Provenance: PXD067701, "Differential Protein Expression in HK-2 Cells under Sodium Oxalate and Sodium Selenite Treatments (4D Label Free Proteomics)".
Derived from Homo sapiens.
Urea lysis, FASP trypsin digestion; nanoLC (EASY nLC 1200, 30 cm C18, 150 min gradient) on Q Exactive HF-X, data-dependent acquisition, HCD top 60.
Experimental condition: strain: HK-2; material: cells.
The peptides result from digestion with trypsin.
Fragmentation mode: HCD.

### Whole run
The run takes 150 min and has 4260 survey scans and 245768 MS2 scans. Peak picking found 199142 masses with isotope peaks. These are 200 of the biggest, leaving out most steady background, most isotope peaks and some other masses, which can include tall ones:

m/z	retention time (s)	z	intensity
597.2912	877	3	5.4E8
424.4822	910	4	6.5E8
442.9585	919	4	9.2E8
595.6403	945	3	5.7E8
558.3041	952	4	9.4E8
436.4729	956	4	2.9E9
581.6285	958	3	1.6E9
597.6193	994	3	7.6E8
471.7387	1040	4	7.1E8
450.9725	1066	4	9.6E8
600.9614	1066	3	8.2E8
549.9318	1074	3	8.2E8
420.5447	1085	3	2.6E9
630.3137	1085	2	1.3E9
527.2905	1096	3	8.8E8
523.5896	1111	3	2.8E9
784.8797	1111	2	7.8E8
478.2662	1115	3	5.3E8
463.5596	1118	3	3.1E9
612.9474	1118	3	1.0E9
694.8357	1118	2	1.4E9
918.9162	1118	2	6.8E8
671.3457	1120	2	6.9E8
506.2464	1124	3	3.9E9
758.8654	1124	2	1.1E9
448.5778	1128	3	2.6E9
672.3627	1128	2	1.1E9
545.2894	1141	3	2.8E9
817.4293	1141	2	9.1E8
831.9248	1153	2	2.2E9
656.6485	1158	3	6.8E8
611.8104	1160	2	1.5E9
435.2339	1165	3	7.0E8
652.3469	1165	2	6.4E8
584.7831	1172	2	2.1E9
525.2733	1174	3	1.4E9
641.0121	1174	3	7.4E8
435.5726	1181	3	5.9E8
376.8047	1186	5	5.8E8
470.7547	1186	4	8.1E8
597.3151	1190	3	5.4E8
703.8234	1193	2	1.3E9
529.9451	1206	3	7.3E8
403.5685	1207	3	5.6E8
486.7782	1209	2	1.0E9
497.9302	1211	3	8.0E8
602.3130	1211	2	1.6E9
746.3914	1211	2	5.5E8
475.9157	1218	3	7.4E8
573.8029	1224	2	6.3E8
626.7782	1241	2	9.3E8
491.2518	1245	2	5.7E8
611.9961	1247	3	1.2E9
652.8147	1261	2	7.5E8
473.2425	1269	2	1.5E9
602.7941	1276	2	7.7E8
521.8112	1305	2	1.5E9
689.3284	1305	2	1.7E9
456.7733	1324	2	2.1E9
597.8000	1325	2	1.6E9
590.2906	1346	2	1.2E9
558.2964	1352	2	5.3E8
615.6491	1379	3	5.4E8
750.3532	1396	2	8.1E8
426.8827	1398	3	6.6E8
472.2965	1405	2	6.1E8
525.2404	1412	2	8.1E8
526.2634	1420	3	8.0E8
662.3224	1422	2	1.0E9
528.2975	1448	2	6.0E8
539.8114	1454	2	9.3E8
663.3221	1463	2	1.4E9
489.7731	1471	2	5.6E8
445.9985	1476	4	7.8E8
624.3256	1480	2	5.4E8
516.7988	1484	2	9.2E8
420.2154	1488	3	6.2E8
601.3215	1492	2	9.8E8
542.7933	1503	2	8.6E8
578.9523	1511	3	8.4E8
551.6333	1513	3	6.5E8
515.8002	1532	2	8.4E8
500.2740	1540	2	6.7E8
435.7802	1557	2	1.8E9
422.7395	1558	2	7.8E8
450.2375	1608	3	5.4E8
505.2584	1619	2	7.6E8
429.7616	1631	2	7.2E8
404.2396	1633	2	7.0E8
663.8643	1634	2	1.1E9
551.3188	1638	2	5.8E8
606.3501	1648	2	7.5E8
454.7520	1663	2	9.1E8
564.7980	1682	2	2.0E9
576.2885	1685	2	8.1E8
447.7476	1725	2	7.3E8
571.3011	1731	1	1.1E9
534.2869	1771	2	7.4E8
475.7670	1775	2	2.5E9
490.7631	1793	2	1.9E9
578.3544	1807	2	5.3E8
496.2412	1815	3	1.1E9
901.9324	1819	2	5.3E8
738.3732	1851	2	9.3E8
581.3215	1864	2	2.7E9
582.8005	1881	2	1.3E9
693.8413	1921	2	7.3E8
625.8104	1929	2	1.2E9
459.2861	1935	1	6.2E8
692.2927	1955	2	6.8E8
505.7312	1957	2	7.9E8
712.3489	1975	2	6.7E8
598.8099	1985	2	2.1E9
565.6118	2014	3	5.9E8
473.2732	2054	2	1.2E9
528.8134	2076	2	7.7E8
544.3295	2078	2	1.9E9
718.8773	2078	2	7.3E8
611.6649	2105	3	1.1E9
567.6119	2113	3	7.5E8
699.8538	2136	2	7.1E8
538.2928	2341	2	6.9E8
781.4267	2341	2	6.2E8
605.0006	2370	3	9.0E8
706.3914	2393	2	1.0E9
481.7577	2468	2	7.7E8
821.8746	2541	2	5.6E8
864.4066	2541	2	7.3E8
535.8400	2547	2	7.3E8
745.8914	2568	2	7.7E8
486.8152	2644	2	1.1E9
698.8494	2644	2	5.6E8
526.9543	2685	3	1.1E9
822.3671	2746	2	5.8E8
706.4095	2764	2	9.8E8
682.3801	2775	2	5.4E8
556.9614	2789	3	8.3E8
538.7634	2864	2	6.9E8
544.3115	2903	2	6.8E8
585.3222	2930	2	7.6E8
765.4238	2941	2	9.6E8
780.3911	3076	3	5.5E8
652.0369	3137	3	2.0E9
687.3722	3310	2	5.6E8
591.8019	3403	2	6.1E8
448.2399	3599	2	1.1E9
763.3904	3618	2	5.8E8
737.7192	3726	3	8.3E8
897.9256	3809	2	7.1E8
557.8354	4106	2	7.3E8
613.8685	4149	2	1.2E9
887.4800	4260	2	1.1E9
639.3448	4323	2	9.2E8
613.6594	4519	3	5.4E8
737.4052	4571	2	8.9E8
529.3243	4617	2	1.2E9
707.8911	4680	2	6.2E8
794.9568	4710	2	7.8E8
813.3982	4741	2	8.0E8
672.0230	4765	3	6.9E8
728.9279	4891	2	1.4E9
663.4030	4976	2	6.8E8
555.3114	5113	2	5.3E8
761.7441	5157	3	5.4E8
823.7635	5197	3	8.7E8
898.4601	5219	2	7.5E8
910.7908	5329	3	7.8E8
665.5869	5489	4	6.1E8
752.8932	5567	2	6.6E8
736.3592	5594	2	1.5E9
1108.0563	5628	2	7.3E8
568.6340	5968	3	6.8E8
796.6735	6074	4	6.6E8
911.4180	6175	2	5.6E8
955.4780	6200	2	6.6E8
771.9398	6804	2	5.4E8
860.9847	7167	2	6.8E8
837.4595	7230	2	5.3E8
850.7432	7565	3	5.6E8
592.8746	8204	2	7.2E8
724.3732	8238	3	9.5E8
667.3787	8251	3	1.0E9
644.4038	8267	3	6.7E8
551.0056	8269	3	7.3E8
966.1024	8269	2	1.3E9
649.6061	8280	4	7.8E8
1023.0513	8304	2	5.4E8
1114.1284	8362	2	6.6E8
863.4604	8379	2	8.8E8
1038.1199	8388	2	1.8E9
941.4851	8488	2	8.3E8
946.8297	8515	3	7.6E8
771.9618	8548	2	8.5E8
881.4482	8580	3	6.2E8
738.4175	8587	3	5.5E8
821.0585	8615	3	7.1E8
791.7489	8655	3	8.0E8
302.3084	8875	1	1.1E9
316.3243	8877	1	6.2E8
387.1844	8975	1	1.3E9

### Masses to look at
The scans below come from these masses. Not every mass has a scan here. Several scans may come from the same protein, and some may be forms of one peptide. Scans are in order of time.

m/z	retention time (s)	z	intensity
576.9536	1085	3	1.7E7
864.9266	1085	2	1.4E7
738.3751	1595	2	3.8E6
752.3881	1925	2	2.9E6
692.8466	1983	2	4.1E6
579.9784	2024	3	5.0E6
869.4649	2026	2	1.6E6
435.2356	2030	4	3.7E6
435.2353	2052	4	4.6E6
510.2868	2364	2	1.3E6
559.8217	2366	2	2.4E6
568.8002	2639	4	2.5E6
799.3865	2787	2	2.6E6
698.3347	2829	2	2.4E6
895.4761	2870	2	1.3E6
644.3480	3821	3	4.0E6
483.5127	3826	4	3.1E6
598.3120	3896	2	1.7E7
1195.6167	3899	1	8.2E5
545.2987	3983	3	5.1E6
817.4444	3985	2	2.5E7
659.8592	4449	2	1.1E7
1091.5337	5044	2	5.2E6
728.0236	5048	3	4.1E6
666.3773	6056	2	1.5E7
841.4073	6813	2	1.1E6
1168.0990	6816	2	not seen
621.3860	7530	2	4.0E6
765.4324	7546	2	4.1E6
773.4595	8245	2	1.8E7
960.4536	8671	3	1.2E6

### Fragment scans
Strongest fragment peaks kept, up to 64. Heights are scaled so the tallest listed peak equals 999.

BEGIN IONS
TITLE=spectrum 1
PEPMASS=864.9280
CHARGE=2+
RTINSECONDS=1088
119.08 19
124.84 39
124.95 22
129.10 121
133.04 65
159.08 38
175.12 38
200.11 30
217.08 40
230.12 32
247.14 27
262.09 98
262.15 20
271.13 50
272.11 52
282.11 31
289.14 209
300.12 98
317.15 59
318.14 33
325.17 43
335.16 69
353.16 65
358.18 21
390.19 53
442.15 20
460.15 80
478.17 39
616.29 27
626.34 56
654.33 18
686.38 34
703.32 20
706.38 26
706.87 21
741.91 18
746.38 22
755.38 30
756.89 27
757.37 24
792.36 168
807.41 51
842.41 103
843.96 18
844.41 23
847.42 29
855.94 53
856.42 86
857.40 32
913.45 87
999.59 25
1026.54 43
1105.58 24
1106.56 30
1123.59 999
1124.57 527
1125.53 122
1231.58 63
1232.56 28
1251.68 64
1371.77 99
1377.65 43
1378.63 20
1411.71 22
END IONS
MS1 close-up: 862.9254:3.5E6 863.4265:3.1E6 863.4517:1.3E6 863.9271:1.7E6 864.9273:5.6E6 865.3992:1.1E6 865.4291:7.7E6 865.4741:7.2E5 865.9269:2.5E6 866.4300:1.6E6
What it could be: {"DTTC(cam)KPLASTTQYSR": "99%"}
Protein: Myoferlin (MYOF, Q9NZM1)
Peak annotations: 133.04 imm C(cam), 159.08 int(AS), 175.12 y1+, 217.08 b2+, 230.12 int(TQ), 262.09 int(TC(cam)), 262.15 y2+, 289.14 int(C(cam)K), 300.12 b3-H2O+, 318.14 b3+, 390.19 int(TC(cam)K), 460.15 b4-H2O+, 478.17 b4+, 626.34 y11++, 654.33 y5+, 703.32 b6+, 755.38 y6+, 756.89 y13++, 807.41 y14++, 842.41 y7+, 856.42 precursor-NH3++, 913.45 y8+, 1026.54 y9+, 1105.58 y10-H2O+, 1106.56 y10-NH3+, 1123.59 y10+, 1251.68 y11+, 1411.71 y12+

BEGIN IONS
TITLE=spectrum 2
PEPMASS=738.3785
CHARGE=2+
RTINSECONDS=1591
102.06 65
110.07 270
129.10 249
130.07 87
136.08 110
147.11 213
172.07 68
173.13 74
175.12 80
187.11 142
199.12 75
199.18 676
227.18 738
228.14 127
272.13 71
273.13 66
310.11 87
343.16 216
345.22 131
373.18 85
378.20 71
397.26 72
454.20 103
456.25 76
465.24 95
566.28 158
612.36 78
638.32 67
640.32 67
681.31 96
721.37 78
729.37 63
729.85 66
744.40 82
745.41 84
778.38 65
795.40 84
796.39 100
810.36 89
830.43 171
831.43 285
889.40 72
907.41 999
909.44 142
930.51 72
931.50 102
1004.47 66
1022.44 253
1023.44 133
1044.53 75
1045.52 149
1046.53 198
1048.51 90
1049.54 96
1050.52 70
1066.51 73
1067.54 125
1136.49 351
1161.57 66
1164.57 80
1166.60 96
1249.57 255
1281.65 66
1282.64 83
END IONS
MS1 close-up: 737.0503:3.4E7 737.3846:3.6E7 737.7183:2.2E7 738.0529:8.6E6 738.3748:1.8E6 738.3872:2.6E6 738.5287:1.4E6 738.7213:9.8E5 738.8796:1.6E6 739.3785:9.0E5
What it could be: {"LLLNDPEDTSSGSK": "99%"}
Protein: Myoferlin (MYOF, Q9NZM1)
Peak annotations: 102.06 imm E, 129.10 y1-H2O+, 147.11 y1+, 199.18 a2+, 227.18 b2+, 228.14 int(LN), 343.16 int(LND), 378.20 y4+, 454.20 y9++, 456.25 int(LLND), 465.24 y5+, 566.28 y6+, 681.31 y7+, 729.37 precursor-H2O++, 729.85 precursor-NH3++, 810.36 y8+, 889.40 y9-H2O+, 907.41 y9+, 1022.44 y10+, 1136.49 y11+, 1249.57 y12+

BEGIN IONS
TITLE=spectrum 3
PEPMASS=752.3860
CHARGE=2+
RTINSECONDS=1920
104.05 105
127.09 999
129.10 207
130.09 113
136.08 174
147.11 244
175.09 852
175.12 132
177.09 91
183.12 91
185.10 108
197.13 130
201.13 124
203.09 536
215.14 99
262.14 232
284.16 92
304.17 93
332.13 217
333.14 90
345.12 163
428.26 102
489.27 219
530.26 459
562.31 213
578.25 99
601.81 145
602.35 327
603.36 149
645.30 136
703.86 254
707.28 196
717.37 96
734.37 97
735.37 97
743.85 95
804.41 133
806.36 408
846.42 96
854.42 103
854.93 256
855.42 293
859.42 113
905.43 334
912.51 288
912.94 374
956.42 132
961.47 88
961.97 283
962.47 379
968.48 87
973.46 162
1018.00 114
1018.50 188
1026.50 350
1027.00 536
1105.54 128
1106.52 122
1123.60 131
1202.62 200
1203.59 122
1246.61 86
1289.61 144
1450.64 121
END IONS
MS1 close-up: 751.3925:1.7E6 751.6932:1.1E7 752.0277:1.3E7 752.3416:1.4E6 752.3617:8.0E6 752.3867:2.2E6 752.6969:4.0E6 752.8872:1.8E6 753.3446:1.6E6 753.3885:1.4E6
What it could be: {"ITSPSLVVEC(cam)GGER": "99%"}
Protein: Myoferlin (MYOF, Q9NZM1)
Peak annotations: 175.12 y1+, 197.13 b2-H2O+, 215.14 b2+, 284.16 b3-H2O+, 304.17 y2+, 578.25 y5+, 601.81 y11++, 645.30 y12++, 707.28 y6+, 743.85 precursor-NH3++, 806.36 y7+, 905.43 y8+, 1018.50 y9+, 1105.54 y10+, 1202.62 y11+, 1289.61 y12+

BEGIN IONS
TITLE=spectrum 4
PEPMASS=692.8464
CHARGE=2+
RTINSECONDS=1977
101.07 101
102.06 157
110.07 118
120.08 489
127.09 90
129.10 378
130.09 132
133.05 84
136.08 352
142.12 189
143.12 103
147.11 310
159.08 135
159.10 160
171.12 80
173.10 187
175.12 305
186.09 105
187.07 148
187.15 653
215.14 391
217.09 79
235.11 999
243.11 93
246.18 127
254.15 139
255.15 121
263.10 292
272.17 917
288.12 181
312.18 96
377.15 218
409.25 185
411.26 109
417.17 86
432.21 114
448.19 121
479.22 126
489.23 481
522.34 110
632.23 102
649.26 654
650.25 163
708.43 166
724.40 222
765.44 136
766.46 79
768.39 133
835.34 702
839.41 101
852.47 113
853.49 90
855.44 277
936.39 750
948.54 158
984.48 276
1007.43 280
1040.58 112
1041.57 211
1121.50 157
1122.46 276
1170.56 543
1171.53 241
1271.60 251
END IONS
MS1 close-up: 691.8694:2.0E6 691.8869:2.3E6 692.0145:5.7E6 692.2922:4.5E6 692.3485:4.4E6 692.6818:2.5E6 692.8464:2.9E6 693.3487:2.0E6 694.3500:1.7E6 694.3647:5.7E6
What it could be: {"ITGEEMSDIYVK": "99%"}
Protein: Myoferlin (MYOF, Q9NZM1)
Peak annotations: 102.06 imm E, 129.10 y1-H2O+, 130.09 y1-NH3+, 136.08 imm Y, 147.11 y1+, 187.15 a2+, 215.14 b2+, 246.18 y2+, 254.15 b3-H2O+, 288.12 int(TGE), 409.25 y3+, 479.22 int(SDIY), 522.34 y4+, 724.40 y6+, 855.44 y7+, 984.48 y8+, 1121.50 b10-H2O+, 1170.56 y10+, 1271.60 y11+

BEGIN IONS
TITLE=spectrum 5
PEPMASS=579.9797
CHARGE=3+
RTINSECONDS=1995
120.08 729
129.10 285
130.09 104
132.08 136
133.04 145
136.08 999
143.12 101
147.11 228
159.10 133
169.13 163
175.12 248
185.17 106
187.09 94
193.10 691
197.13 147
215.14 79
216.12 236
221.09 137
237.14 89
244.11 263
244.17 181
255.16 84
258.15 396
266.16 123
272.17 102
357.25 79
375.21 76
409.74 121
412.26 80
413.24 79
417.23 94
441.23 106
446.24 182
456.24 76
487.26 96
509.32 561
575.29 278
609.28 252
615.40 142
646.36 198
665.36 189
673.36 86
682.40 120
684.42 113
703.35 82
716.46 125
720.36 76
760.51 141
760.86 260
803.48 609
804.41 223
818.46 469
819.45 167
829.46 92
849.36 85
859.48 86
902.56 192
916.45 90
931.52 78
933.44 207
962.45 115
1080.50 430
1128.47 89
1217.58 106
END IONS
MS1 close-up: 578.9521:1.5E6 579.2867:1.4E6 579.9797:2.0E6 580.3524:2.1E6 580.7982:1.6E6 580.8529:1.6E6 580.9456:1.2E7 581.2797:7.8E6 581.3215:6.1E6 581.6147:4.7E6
What it could be: {"GWEYGITIPPDHKPK": "90%"}
Protein: Myoferlin (MYOF, Q9NZM1)
Peak annotations: 129.10 y1-H2O+, 130.09 y1-NH3+, 136.08 imm Y, 147.11 y1+, 159.10 imm W, 216.12 a2+, 244.11 b2+, 244.17 y2+, 255.16 y4++, 409.74 y7++, 509.32 y4+, 818.46 y7+, 931.52 y8+
Probable second peptide in the scan: GYGFVHFETQEAAER, charge 3, m/z 580.95; its peaks: 175.12 y1+, 221.09 b2+, 446.24 y4+, 703.35 y6+, 933.44 y8+, 1080.50 y9+

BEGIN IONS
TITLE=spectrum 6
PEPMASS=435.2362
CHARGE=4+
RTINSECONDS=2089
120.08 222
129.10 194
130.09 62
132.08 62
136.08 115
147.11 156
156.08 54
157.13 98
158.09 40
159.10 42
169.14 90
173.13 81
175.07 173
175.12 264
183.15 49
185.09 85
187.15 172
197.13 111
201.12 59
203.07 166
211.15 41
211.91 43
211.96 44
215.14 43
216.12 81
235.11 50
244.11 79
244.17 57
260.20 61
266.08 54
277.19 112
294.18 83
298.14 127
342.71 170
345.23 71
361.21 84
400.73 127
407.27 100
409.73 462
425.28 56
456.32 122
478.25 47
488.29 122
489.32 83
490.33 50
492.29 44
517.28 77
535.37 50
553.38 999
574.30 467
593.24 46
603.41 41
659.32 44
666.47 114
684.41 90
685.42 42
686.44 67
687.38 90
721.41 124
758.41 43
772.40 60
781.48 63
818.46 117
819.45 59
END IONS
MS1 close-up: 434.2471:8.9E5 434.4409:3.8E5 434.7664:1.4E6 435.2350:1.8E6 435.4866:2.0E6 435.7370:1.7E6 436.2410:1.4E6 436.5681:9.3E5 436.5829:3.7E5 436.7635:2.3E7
Same neutral mass as scan 5, in a different charge state, but 2 min later. Recurring here: scan 5's b2+, y1+, y2+, y7+ and y7++.
What it could be: {"GWEYGITIPPDHKPK": "90%"}
Protein: Myoferlin (MYOF, Q9NZM1)
Peak annotations: 129.10 y1-H2O+, 130.09 y1-NH3+, 136.08 imm Y, 147.11 y1+, 216.12 a2+, 244.11 b2+, 244.17 y2+, 361.21 y6++, 400.73 y7-H2O++, 409.73 y7++, 478.25 int(PDHK), 593.24 b5+, 721.41 y6+, 818.46 y7+

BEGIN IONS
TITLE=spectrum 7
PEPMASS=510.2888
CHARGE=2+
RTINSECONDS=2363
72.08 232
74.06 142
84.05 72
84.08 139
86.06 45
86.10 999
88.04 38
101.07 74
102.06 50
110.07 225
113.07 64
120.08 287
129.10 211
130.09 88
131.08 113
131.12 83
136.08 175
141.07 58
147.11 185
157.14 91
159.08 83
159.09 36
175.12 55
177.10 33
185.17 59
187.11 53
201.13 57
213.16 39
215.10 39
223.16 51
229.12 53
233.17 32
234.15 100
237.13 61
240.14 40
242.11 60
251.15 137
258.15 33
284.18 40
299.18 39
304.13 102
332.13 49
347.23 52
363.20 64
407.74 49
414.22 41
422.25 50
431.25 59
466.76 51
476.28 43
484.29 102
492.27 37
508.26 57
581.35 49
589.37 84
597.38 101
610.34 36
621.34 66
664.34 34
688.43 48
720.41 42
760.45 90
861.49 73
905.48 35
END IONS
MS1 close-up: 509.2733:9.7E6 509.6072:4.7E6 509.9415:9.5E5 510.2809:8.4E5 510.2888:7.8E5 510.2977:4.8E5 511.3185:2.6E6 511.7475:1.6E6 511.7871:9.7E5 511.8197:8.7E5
What it could be: {"GTTYLHLSK": "99%"}
Protein: Myoferlin (MYOF, Q9NZM1)
Peak annotations: 74.06 imm T, 84.08 imm K-NH3, 86.10 imm L/I, 110.07 imm H, 129.10 y1-H2O+, 130.09 y1-NH3+, 131.08 a2+, 136.08 imm Y, 141.07 b2-H2O+, 147.11 y1+, 159.08 b2+, 201.13 int(LS), 223.16 int(LH-CO), 234.15 y2+, 251.15 int(LH), 347.23 y3+, 414.22 int(YLH), 422.25 y7-H2O++, 431.25 y7++, 484.29 y4+, 597.38 y5+, 760.45 y6+, 861.49 y7+

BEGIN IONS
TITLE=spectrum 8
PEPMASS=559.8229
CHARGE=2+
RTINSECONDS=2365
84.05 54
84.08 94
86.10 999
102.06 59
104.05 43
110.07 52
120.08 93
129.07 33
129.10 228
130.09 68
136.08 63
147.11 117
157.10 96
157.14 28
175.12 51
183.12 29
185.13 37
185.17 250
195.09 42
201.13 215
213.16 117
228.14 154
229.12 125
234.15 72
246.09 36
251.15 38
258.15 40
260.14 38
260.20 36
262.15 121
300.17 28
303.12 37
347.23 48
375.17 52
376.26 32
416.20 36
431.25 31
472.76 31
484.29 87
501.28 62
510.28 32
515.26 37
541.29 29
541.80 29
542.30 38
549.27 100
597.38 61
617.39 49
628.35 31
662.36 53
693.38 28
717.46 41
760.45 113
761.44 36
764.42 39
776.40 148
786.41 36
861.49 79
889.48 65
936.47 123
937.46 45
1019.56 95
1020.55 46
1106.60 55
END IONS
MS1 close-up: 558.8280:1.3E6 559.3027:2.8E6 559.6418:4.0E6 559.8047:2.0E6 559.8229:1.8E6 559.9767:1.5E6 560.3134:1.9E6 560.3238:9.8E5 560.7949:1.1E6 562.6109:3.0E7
Relative to scan 7, this peptide measures about 99.07 Da heavier. The peaks in common include that scan's y1+, y2+, y3+, y4+, y5+, y6+, y7+ and y7++. Shifted by that mass: that scan's b2+ to 258.15 (b3+ here).
What it could be: {"VGTTYLHLSK": "99%"}
Protein: Myoferlin (MYOF, Q9NZM1)
Peak annotations: 84.08 imm K-NH3, 86.10 imm L/I, 110.07 imm H, 129.10 a2+, 130.09 y1-NH3+, 136.08 imm Y, 147.11 y1+, 157.10 b2+, 183.12 int(LS-H2O), 201.13 int(LS), 234.15 y2+, 251.15 int(LH), 258.15 b3+, 347.23 y3+, 431.25 y7++, 472.76 y8-H2O++, 484.29 y4+, 501.28 y9-H2O++, 510.28 y9++, 515.26 int(TYLH), 597.38 y5+, 760.45 y6+, 861.49 y7+, 1019.56 y9+

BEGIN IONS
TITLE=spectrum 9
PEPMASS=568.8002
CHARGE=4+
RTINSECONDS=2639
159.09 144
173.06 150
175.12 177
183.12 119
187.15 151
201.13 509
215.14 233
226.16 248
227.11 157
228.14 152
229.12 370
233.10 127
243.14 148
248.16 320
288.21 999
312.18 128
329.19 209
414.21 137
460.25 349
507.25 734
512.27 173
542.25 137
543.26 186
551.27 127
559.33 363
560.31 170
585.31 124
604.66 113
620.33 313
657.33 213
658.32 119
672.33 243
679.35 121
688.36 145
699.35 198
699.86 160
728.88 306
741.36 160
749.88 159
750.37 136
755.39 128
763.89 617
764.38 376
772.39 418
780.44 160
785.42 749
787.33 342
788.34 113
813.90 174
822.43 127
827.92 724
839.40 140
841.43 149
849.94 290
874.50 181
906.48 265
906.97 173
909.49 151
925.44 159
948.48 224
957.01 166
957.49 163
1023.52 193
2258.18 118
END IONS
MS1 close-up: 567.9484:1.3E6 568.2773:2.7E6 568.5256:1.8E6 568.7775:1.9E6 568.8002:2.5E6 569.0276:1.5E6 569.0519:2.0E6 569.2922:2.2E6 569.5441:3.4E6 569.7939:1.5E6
What it could be: {"VEMTLEILNEKEADERPAGK": "90%"}
Protein: Myoferlin (MYOF, Q9NZM1)
Peak annotations: 201.13 a2+, 229.12 b2+, 329.19 y6++, 604.66 y16+++, 672.33 y12++, 728.88 y13++, 772.39 y7+, 785.42 y14++, 841.43 y15-NH3++, 849.94 y15++, 906.48 y16++, 957.01 y17++
Probable second peptide in the scan: RQEEEDLLRVEEQLGSDTK, charge 4, m/z 569.29; its peaks: 248.16 y2+, 414.21 b3+, 507.25 y5+, 543.26 b4+, 620.33 y6+, 787.33 b6+

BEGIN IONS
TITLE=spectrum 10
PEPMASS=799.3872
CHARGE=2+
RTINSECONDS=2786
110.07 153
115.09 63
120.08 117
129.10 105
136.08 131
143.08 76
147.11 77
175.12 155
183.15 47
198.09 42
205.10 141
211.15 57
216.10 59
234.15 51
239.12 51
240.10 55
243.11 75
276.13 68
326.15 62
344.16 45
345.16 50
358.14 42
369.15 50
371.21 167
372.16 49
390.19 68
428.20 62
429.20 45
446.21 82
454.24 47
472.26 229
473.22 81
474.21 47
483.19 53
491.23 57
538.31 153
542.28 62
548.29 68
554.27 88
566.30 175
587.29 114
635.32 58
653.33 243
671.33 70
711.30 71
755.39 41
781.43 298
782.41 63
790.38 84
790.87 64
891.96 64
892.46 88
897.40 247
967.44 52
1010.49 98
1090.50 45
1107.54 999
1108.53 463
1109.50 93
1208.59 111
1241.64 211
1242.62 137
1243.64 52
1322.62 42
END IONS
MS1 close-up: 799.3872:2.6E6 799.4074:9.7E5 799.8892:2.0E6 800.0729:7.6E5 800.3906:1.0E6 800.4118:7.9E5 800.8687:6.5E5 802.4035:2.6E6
What it could be: {"FGANTPIVSC(cam)NFDR": "99%"}
Protein: Myoferlin (MYOF, Q9NZM1)
Peak annotations: 120.08 imm F, 175.12 y1+, 205.10 b2+, 276.13 b3+, 344.16 int(GANT), 390.19 b4+, 473.22 b5-H2O+, 474.21 b5-NH3+, 491.23 b5+, 554.27 y9++, 671.33 int(PIVSC(cam)N), 711.30 y5+, 790.38 precursor-H2O++, 790.87 precursor-NH3++, 897.40 y7+, 1010.49 y8+, 1090.50 y9-NH3+, 1107.54 y9+, 1208.59 y10+, 1322.62 y11+

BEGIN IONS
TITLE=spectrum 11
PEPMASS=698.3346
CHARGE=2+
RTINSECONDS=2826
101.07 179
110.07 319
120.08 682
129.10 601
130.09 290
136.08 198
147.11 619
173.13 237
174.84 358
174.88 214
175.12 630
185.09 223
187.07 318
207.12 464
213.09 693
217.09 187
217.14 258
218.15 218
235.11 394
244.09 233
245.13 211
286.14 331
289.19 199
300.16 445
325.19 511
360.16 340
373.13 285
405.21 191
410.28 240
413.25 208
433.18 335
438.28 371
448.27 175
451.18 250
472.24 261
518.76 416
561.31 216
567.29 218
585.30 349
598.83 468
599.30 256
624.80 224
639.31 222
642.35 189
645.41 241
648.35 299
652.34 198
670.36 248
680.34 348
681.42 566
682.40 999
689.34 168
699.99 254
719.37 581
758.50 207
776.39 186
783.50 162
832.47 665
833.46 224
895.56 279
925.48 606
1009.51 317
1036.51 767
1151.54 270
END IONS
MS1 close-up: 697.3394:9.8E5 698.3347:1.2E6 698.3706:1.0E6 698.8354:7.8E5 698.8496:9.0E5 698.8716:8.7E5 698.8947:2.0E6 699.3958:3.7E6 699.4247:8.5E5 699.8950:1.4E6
What it could be: {"FPDPYDELNTGK": "80%"}
Protein: Myoferlin (MYOF, Q9NZM1), if the peptide is right
Peak annotations: 120.08 imm F, 129.10 y1-H2O+, 130.09 y1-NH3+, 136.08 imm Y, 147.11 y1+, 217.14 a2+, 245.13 b2+, 360.16 b3+, 518.76 y9++, 624.80 y11++, 776.39 y7+, 1036.51 y9+, 1151.54 y10+

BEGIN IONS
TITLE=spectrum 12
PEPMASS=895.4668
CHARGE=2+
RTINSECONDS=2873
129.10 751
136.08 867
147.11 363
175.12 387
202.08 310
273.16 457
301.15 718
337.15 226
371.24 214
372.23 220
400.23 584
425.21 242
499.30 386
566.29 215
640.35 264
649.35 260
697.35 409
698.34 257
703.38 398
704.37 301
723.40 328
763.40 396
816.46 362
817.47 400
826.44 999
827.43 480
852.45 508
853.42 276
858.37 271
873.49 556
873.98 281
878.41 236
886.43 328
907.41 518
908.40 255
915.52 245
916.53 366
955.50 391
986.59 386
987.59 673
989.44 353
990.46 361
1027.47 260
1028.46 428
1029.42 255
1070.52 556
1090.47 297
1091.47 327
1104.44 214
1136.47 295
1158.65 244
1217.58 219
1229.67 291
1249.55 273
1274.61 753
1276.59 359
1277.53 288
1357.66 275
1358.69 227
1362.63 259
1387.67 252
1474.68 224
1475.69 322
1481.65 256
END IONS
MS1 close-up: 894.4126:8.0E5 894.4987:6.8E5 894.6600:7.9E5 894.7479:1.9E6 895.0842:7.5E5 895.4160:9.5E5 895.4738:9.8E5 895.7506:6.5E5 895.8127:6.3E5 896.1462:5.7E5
Compared with scan 2, the neutral mass is about 314.18 Da heavier. The peaks in common include that scan's y1+, y6+, y9+, y11+ and y12+.
What it could be: {"KWLLLNDPEDTSSGSK": "90%"}
Protein: Myoferlin (MYOF, Q9NZM1)
Peak annotations: 129.10 y1-H2O+, 147.11 y1+, 273.16 y3-H2O+, 566.29 y6+, 698.34 b12-NH3++, 886.43 precursor-H2O++, 907.41 y9+, 1136.47 y11+, 1249.55 y12+, 1362.63 y13+, 1475.69 y14+

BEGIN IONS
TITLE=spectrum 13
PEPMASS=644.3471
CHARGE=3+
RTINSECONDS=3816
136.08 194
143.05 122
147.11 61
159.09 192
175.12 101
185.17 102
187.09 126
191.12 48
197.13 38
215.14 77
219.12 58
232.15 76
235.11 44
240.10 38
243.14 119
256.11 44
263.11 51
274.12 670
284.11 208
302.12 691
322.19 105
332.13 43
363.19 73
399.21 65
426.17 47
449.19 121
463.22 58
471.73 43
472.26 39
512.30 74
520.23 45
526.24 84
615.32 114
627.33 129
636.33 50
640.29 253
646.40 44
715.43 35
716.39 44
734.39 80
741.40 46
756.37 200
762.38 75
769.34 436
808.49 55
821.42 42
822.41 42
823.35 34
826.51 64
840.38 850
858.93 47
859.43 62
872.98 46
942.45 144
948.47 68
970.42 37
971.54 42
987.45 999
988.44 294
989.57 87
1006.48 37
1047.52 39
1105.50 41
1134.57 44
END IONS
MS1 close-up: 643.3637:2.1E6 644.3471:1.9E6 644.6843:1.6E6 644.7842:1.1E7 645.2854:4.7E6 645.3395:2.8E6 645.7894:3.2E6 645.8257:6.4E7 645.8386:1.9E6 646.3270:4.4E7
What it could be: {"KPVVTLTSYWEDISHR": "90%"}
Protein: Myoferlin (MYOF, Q9NZM1)
Peak annotations: 136.08 imm Y, 159.09 imm W, 175.12 y1+, 399.21 y3+, 463.22 y7-NH3++, 471.73 y7++, 512.30 y4+, 627.33 y5+, 756.37 y6+, 808.49 b8-H2O+, 826.51 b8+, 942.45 y7+, 989.57 b9+, 1105.50 y8+

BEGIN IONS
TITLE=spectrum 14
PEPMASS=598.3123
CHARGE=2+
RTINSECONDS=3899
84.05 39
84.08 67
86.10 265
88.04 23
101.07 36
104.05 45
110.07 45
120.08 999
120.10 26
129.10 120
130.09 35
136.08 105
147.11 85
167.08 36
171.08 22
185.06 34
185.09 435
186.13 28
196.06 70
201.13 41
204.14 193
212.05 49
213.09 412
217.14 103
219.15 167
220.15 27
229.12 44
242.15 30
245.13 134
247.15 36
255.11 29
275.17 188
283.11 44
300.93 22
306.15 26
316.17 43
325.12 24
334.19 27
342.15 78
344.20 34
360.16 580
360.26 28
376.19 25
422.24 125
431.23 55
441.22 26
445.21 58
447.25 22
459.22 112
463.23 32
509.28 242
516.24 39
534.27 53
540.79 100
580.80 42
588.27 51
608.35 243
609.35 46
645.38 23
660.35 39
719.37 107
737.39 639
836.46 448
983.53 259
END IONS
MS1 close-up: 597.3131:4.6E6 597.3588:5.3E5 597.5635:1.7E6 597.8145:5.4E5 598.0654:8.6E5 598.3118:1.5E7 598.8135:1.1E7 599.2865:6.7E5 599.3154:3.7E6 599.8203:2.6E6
What it could be: {"DPFVEVSFAGK": "99%"}
Protein: Myoferlin (MYOF, Q9NZM1) (or a close relative)
Peak annotations: 84.05 imm E-H2O, 84.08 imm K-NH3, 88.04 a1+, 120.08 imm F, 129.10 y1-H2O+, 130.09 y1-NH3+, 147.11 y1+, 185.09 a2+, 186.13 y2-H2O+, 201.13 int(VE-CO), 204.14 y2+, 213.09 b2+, 217.14 int(PF-CO), 219.15 int(FV-CO), 229.12 int(VE), 245.13 int(PF), 247.15 int(FV), 275.17 y3+, 306.15 int(SFA), 342.15 b3-H2O+, 360.16 b3+, 376.19 int(FVE), 422.24 y4+, 441.22 b4-H2O+, 459.22 b4+, 463.23 int(EVSF), 509.28 y5+, 540.79 y10++, 588.27 b5+, 608.35 y6+, 719.37 y7-H2O+, 737.39 y7+, 836.46 y8+, 983.53 y9+

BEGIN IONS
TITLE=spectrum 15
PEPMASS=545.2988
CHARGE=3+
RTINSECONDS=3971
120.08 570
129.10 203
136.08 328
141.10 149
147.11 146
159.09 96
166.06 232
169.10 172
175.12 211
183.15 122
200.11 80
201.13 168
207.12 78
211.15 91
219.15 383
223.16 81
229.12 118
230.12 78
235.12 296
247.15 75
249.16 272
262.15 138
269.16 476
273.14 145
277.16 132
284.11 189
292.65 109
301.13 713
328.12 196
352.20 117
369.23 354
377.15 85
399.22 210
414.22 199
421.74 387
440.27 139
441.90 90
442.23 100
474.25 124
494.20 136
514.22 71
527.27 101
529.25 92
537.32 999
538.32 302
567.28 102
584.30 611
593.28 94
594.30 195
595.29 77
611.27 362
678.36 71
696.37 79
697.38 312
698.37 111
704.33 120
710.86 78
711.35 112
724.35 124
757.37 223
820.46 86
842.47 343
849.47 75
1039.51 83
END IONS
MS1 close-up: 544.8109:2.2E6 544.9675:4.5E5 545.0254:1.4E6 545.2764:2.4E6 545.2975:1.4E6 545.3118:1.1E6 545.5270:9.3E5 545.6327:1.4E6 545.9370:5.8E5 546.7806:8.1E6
What it could be: {"IYPLPDDPSVPAPPR": "90%"}
Protein: Myoferlin (MYOF, Q9NZM1)
Peak annotations: 136.08 imm Y, 175.12 y1+, 249.16 a2+, 269.16 y5++, 277.16 b2+, 328.12 int(PDD), 352.20 y3-NH3+, 369.23 y3+, 440.27 y4+, 537.32 y5+
Probable second peptide in the scan: YHIDLDPHFNDILGQHSR, charge 4, m/z 545.03; its peaks: 262.15 y2+, 301.13 b2+, 399.22 y3+, 414.22 b3+, 527.27 y4+, 584.30 y5+, 697.38 y6+, 757.37 b6+

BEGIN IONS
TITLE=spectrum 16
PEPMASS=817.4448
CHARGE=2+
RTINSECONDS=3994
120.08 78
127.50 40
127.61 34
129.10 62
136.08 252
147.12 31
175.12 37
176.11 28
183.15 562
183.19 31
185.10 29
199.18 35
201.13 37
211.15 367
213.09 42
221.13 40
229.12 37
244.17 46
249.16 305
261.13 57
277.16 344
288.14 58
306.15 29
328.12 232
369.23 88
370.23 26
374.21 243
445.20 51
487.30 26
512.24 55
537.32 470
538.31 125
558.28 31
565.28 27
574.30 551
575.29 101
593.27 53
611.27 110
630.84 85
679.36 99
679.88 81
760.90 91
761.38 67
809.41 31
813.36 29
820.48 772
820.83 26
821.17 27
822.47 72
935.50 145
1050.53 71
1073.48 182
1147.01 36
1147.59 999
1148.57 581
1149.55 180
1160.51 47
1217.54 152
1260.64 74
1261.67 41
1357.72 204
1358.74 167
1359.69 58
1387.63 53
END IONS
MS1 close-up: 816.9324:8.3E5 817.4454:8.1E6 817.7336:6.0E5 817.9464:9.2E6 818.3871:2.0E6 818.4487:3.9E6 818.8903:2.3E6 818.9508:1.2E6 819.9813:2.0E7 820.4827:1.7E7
The same neutral mass as scan 15, in a different charge state and at about the same time. The peaks in common include scan 15's b2+, y1+, y3+ and y5+.
What it could be: {"IYPLPDDPSVPAPPR": "99%"}
Protein: Myoferlin (MYOF, Q9NZM1)
Peak annotations: 136.08 imm Y, 175.12 y1+, 183.15 int(PL-CO), 185.10 int(PS), 211.15 int(PL), 213.09 int(PD), 249.16 a2+, 261.13 int(YP), 277.16 b2+, 328.12 int(PDD), 369.23 y3+, 374.21 b3+, 487.30 b4+, 537.32 y5+, 565.28 y11-H2O++, 574.30 y11++, 611.27 int(PDDPSV), 630.84 y12++, 679.36 y13++, 760.90 y14++, 820.48 y8+, 935.50 y9+, 1050.53 y10+, 1147.59 y11+, 1260.64 y12+, 1357.72 y13+

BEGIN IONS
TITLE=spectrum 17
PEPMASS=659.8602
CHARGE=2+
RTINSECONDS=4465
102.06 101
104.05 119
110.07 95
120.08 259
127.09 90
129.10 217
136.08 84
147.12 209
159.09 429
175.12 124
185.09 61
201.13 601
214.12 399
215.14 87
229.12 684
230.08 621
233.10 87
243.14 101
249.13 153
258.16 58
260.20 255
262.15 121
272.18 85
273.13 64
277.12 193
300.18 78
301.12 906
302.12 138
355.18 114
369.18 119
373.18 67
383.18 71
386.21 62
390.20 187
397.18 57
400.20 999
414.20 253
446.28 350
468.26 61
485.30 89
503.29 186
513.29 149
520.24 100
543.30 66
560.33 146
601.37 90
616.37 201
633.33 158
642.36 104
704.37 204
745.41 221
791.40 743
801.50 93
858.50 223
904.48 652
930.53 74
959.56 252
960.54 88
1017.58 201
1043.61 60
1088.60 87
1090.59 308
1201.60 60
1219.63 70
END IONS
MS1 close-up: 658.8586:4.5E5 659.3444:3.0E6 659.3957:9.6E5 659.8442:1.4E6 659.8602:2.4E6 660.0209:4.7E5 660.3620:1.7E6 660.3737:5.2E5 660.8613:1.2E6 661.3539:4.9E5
What it could be: {"VEMTLEILNEK": "99%"}
Protein: Myoferlin (MYOF, Q9NZM1)
Peak annotations: 102.06 imm E, 104.05 imm M, 129.10 y1-H2O+, 147.12 y1+, 201.13 a2+, 229.12 b2+, 300.18 y5-NH3++, 373.18 y3-NH3+, 390.20 y3+, 503.29 y4+, 616.37 y5+, 745.41 y6+, 858.50 y7+, 959.56 y8+, 1090.59 y9+, 1219.63 y10+
Probable second peptide in the scan: DNALLSAIEESR, charge 2, m/z 659.34; its peaks: 175.12 y1+, 230.08 b2+, 262.15 y2+, 301.12 b3+, 414.20 b4+, 520.24 y4+, 633.33 y5+, 704.37 y6+, 791.40 y7+, 904.48 y8+, 1088.60 y10+

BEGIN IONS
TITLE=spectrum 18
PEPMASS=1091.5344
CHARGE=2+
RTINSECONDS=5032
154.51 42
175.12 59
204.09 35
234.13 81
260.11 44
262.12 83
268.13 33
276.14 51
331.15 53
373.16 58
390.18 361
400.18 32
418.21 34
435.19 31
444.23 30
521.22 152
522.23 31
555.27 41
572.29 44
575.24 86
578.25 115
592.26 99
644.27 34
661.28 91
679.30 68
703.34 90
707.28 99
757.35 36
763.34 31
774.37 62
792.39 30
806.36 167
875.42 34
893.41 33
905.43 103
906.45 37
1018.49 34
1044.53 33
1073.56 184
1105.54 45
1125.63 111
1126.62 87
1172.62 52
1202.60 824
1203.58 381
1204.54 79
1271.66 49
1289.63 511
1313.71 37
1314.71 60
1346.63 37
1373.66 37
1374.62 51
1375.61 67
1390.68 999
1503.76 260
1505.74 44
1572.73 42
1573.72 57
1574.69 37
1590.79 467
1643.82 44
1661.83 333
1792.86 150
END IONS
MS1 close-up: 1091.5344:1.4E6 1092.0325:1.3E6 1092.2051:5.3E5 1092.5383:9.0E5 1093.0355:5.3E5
Against scan 3, this peptide measures about 678.30 Da heavier. Recurring here: scan 3's y5+, y6+, y7+, y8+, y9+, y10+, y11+ and y12+.
What it could be: {"NFQMASITSPSLVVEC(cam)GGER": "99%"}
Protein: Myoferlin (MYOF, Q9NZM1)
Peak annotations: 175.12 y1+, 234.13 a2+, 260.11 int(QM), 262.12 b2+, 331.15 int(QMA), 373.16 b3-NH3+, 390.18 b3+, 418.21 y4+, 521.22 b4+, 575.24 b5-NH3+, 578.25 y5+, 592.26 b5+, 661.28 b6-H2O+, 679.30 b6+, 707.28 y6+, 774.37 b7-H2O+, 792.39 b7+, 806.36 y7+, 875.42 b8-H2O+, 893.41 b8+, 905.43 y8+, 1018.49 y9+, 1105.54 y10+, 1202.60 y11+, 1289.63 y12+, 1373.66 y13-NH3+, 1390.68 y13+, 1503.76 y14+, 1590.79 y15+, 1643.82 y16-H2O+, 1661.83 y16+, 1792.86 y17+

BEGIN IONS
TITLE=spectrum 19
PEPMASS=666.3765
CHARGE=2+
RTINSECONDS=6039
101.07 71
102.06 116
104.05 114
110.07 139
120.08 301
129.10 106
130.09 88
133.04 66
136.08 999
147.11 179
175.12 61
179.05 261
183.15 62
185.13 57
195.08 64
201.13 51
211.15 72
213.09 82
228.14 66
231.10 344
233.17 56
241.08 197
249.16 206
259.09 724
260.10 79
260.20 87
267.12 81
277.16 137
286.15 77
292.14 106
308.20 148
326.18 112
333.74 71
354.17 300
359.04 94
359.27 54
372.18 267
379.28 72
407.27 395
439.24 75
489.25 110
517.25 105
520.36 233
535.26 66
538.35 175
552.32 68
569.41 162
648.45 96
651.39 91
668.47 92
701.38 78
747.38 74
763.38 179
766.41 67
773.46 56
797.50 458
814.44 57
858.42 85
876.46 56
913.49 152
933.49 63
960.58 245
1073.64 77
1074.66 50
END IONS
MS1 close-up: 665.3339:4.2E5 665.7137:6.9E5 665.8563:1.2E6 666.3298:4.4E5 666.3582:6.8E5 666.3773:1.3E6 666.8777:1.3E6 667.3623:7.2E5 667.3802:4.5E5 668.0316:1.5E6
What it could be: {"EELYMPPLVIK": "99%"}
Protein: Myoferlin (MYOF, Q9NZM1)
Peak annotations: 102.06 a1+, 104.05 imm M, 129.10 y1-H2O+, 130.09 y1-NH3+, 136.08 imm Y, 147.11 y1+, 183.15 int(PL-CO), 211.15 int(PL), 231.10 a2+, 241.08 b2-H2O+, 259.09 b2+, 260.20 y2+, 308.20 int(PPL), 333.74 y6++, 354.17 b3-H2O+, 359.27 y3+, 372.18 b3+, 407.27 int(PPLV), 439.24 int(MPPL), 517.25 b4-H2O+, 520.36 int(PPLVI), 569.41 y5+, 797.50 y7+, 960.58 y8+, 1073.64 y9+

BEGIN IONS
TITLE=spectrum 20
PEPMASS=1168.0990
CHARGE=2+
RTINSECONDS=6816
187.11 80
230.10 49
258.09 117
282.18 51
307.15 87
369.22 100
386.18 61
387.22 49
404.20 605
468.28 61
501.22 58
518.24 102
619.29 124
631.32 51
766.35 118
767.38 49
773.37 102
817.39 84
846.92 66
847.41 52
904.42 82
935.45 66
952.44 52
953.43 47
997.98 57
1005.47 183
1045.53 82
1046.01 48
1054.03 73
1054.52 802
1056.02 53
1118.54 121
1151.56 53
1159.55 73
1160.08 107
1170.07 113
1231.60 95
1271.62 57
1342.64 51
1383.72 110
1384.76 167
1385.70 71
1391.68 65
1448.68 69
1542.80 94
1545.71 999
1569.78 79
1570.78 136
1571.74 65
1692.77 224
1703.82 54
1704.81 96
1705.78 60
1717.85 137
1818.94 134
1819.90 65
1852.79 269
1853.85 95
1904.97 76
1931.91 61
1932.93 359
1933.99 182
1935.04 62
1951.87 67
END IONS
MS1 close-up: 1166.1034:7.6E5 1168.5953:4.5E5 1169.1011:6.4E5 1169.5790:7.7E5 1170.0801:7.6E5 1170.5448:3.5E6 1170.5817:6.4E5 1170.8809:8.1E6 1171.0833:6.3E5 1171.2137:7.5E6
What it could be: {"LDLPNRPETSFLWFTNPC(cam)K": "90%"}
Protein: Myoferlin (MYOF, Q9NZM1)
Peak annotations: 307.15 y2+, 404.20 y3+, 501.22 y4-NH3+, 518.24 y4+, 619.29 y5+, 766.35 y6+, 952.44 y7+, 1045.53 y17-NH3++, 1054.03 y17++, 1159.55 precursor-NH3++, 1383.72 b12+, 1569.78 b13+, 1570.78 b13+ isotope

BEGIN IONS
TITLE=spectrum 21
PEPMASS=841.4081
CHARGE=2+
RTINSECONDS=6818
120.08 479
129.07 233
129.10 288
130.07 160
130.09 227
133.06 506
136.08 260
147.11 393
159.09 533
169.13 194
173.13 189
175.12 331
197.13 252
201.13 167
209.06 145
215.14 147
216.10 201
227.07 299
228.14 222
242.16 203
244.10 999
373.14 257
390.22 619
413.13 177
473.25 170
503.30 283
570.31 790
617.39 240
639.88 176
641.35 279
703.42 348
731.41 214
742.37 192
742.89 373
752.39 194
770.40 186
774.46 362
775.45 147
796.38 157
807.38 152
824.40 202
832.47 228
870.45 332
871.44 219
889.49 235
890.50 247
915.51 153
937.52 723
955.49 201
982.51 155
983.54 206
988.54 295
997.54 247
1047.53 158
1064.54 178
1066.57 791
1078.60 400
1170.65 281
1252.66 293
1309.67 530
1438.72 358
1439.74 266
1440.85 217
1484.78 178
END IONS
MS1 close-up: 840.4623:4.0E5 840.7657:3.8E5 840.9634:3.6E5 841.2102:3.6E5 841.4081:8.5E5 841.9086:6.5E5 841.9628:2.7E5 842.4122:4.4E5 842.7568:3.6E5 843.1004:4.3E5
What it could be: {"DQEGWEYASLIGWK": "99%"}
Protein: Myoferlin (MYOF, Q9NZM1)
Peak annotations: 129.10 y1-H2O+, 130.09 y1-NH3+, 136.08 imm Y, 147.11 y1+, 159.09 imm W, 216.10 a2+, 227.07 b2-NH3+, 244.10 b2+, 373.14 b3+, 390.22 y3+, 413.13 b4-NH3+, 503.30 y4+, 703.42 y6+, 774.46 y7+, 937.52 y8+, 1066.57 y9+, 1252.66 y10+, 1309.67 y11+, 1438.72 y12+

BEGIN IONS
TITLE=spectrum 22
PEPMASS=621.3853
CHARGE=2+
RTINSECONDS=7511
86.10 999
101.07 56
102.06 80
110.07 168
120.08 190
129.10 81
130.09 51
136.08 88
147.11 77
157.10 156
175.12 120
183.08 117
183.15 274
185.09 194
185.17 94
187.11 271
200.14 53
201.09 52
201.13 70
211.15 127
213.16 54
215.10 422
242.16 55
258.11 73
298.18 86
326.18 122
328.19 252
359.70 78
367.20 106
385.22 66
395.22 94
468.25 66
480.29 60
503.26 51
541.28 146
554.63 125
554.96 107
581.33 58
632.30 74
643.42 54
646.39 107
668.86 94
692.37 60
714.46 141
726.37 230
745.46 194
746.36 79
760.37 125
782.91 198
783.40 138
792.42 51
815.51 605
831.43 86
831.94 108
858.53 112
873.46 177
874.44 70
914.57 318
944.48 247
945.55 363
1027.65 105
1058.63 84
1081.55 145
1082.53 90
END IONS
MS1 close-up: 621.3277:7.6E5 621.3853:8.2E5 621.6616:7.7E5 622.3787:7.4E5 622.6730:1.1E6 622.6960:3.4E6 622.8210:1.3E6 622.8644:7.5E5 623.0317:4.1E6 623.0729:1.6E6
What it could be: {"DVLVTAELILR": "99%"}
Protein: Myoferlin (MYOF, Q9NZM1)
Peak annotations: 86.10 imm L/I, 102.06 imm E, 175.12 y1+, 187.11 a2+, 215.10 b2+, 328.19 b3+, 581.33 b6-H2O+, 643.42 y5+, 714.46 y6+, 815.51 y7+, 914.57 y8+, 1027.65 y9+

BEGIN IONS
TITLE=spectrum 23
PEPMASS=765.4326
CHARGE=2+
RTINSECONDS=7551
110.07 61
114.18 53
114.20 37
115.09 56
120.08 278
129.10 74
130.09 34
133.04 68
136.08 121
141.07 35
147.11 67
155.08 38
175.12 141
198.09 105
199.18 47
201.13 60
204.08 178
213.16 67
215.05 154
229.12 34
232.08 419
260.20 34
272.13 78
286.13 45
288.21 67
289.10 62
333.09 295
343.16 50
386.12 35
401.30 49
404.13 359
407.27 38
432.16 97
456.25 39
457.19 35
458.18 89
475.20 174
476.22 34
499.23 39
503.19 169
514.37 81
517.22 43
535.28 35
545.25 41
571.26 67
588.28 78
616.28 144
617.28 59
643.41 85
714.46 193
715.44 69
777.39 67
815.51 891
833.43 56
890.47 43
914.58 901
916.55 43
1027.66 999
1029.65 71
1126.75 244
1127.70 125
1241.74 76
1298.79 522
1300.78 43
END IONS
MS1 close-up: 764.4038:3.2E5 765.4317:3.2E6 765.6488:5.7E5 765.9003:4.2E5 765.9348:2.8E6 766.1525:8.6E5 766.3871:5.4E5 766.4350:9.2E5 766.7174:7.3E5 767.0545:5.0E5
Compared with scan 22, this peptide measures about 288.09 Da heavier. The peaks in common include scan 22's y1+, y5+, y6+, y7+, y8+ and y9+. Shifted by that mass: that scan's b2+ to 503.19 (b5+ here), b3+ to 616.28 (b6+ here).
What it could be: {"AC(cam)GDVLVTAELILR": "99%"}
Protein: Myoferlin (MYOF, Q9NZM1)
Peak annotations: 133.04 imm C(cam), 175.12 y1+, 201.13 int(VT), 204.08 a2+, 213.16 int(VL), 232.08 b2+, 272.13 int(GDV), 288.21 y2+, 289.10 b3+, 333.09 int(C(cam)GD), 386.12 b4-H2O+, 401.30 y3+, 404.13 b4+, 432.16 int(C(cam)GDV), 475.20 a5+, 503.19 b5+, 514.37 y4+, 616.28 b6+, 643.41 y5+, 714.46 y6+, 815.51 y7+, 914.58 y8+, 1027.66 y9+, 1126.75 y10+, 1241.74 y11+, 1298.79 y12+

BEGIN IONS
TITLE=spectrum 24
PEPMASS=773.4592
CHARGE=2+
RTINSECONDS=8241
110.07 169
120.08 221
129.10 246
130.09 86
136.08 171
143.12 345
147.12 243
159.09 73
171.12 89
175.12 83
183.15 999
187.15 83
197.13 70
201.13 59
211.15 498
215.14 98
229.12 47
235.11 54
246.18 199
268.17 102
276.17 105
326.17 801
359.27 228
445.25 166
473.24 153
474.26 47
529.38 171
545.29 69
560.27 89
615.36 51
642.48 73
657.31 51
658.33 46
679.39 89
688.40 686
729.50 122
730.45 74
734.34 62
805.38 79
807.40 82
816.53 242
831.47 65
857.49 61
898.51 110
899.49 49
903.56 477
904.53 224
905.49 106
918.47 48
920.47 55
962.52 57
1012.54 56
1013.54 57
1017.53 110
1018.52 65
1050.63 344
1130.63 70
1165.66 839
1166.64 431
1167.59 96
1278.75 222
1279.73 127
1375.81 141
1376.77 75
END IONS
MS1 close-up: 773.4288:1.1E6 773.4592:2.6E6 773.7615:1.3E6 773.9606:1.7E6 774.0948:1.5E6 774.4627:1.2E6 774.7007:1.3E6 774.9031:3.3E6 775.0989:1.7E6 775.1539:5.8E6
What it could be: {"GIPLDFSSSLGIIVK": "99%"}
Protein: Myoferlin (MYOF, Q9NZM1)
Peak annotations: 120.08 imm F, 129.10 y1-H2O+, 130.09 y1-NH3+, 143.12 a2+, 147.12 y1+, 171.12 b2+, 183.15 int(IP-CO), 201.13 int(SL), 211.15 int(IP), 229.12 int(LD), 235.11 int(FS), 246.18 y2+, 268.17 b3+, 326.17 int(PLD), 359.27 y3+, 529.38 y5+, 679.39 y13-H2O++, 688.40 y13++, 729.50 y7+, 816.53 y8+, 903.56 y9+, 1017.53 b10+, 1050.63 y10+, 1165.66 y11+, 1278.75 y12+, 1375.81 y13+

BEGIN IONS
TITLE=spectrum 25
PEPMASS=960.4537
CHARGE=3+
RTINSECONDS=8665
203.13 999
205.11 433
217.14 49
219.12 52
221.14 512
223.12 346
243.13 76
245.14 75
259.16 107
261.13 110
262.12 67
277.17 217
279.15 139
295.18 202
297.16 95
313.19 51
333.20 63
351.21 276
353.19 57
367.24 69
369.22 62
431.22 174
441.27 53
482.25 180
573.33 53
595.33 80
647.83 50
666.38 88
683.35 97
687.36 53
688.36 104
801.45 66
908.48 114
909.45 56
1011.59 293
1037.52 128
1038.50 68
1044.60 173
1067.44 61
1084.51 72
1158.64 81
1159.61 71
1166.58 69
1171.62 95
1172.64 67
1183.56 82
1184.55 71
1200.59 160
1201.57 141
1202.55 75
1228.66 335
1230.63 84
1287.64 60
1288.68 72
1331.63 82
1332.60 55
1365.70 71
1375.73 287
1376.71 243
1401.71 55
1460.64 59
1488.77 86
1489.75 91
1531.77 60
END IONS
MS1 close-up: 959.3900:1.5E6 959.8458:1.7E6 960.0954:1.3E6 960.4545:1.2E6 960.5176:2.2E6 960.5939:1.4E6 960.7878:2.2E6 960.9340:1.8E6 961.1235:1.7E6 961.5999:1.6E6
What it could be: {"FNSFAEGTFTVFAEMYENQALMFGK": "90%"}
Protein: Myoferlin (MYOF, Q9NZM1)
Peak annotations: 262.12 b2+, 333.20 y3-H2O+, 351.21 y3+, 482.25 y4+, 595.33 y5+, 666.38 y6+, 908.48 y8+, 1037.52 y9+, 1084.51 b10-H2O+, 1183.56 b11-H2O+, 1184.55 b11-NH3+, 1200.59 y10+, 1201.57 b11+, 1331.63 y11+, 1460.64 y12+

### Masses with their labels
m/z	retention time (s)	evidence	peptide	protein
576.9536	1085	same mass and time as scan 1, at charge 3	DTTC(cam)KPLASTTQYSR	MYOF
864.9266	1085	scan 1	DTTC(cam)KPLASTTQYSR	MYOF
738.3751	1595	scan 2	LLLNDPEDTSSGSK	MYOF
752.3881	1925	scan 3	ITSPSLVVEC(cam)GGER	MYOF
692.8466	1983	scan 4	ITGEEMSDIYVK	MYOF
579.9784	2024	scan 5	GWEYGITIPPDHKPK	MYOF
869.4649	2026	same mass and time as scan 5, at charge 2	GWEYGITIPPDHKPK	MYOF
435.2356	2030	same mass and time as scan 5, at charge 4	GWEYGITIPPDHKPK	MYOF
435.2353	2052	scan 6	GWEYGITIPPDHKPK	MYOF
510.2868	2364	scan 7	GTTYLHLSK	MYOF
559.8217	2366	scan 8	VGTTYLHLSK	MYOF
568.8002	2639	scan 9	VEMTLEILNEKEADERPAGK	MYOF
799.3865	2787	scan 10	FGANTPIVSC(cam)NFDR	MYOF
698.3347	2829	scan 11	FPDPYDELNTGK (uncertain)	MYOF, if the peptide is right
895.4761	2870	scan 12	KWLLLNDPEDTSSGSK	MYOF
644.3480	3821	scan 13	KPVVTLTSYWEDISHR	MYOF
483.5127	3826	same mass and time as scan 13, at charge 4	KPVVTLTSYWEDISHR	MYOF
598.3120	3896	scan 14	DPFVEVSFAGK	MYOF (or a close relative)
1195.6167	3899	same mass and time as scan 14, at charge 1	DPFVEVSFAGK	MYOF (or a close relative)
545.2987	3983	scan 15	IYPLPDDPSVPAPPR	MYOF
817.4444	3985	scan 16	IYPLPDDPSVPAPPR	MYOF
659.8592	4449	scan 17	VEMTLEILNEK	MYOF
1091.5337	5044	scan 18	NFQMASITSPSLVVEC(cam)GGER	MYOF
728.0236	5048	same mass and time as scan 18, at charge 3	NFQMASITSPSLVVEC(cam)GGER	MYOF
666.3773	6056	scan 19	EELYMPPLVIK	MYOF
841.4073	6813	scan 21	DQEGWEYASLIGWK	MYOF
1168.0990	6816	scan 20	LDLPNRPETSFLWFTNPC(cam)K	MYOF
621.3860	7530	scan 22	DVLVTAELILR	MYOF
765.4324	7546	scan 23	AC(cam)GDVLVTAELILR	MYOF
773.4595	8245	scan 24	GIPLDFSSSLGIIVK	MYOF
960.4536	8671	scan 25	FNSFAEGTFTVFAEMYENQALMFGK	MYOF

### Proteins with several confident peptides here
- Scans 1, 2, 3, 4, 5, 6, 7, 8, 9, 10, 12, 13, 14, 15, 16, 17, 18, 19, 20, 21, 22, 23, 24 and 25: 22 peptides of Myoferlin (MYOF, Q9NZM1). These scans cover residues 56-70, 298-313, 396-406, 454-463, 607-621, 638-653, 849-873, 992-1006, 1047-1060, 1122-1135, 1259-1272, 1318-1337, 1366-1376, 1526-1540, 1807-1818, 1966-1985 and 1996-2014 of its 2061 residues. 1 of the peptides could also come from a close relative. Scan 11 may belong here too.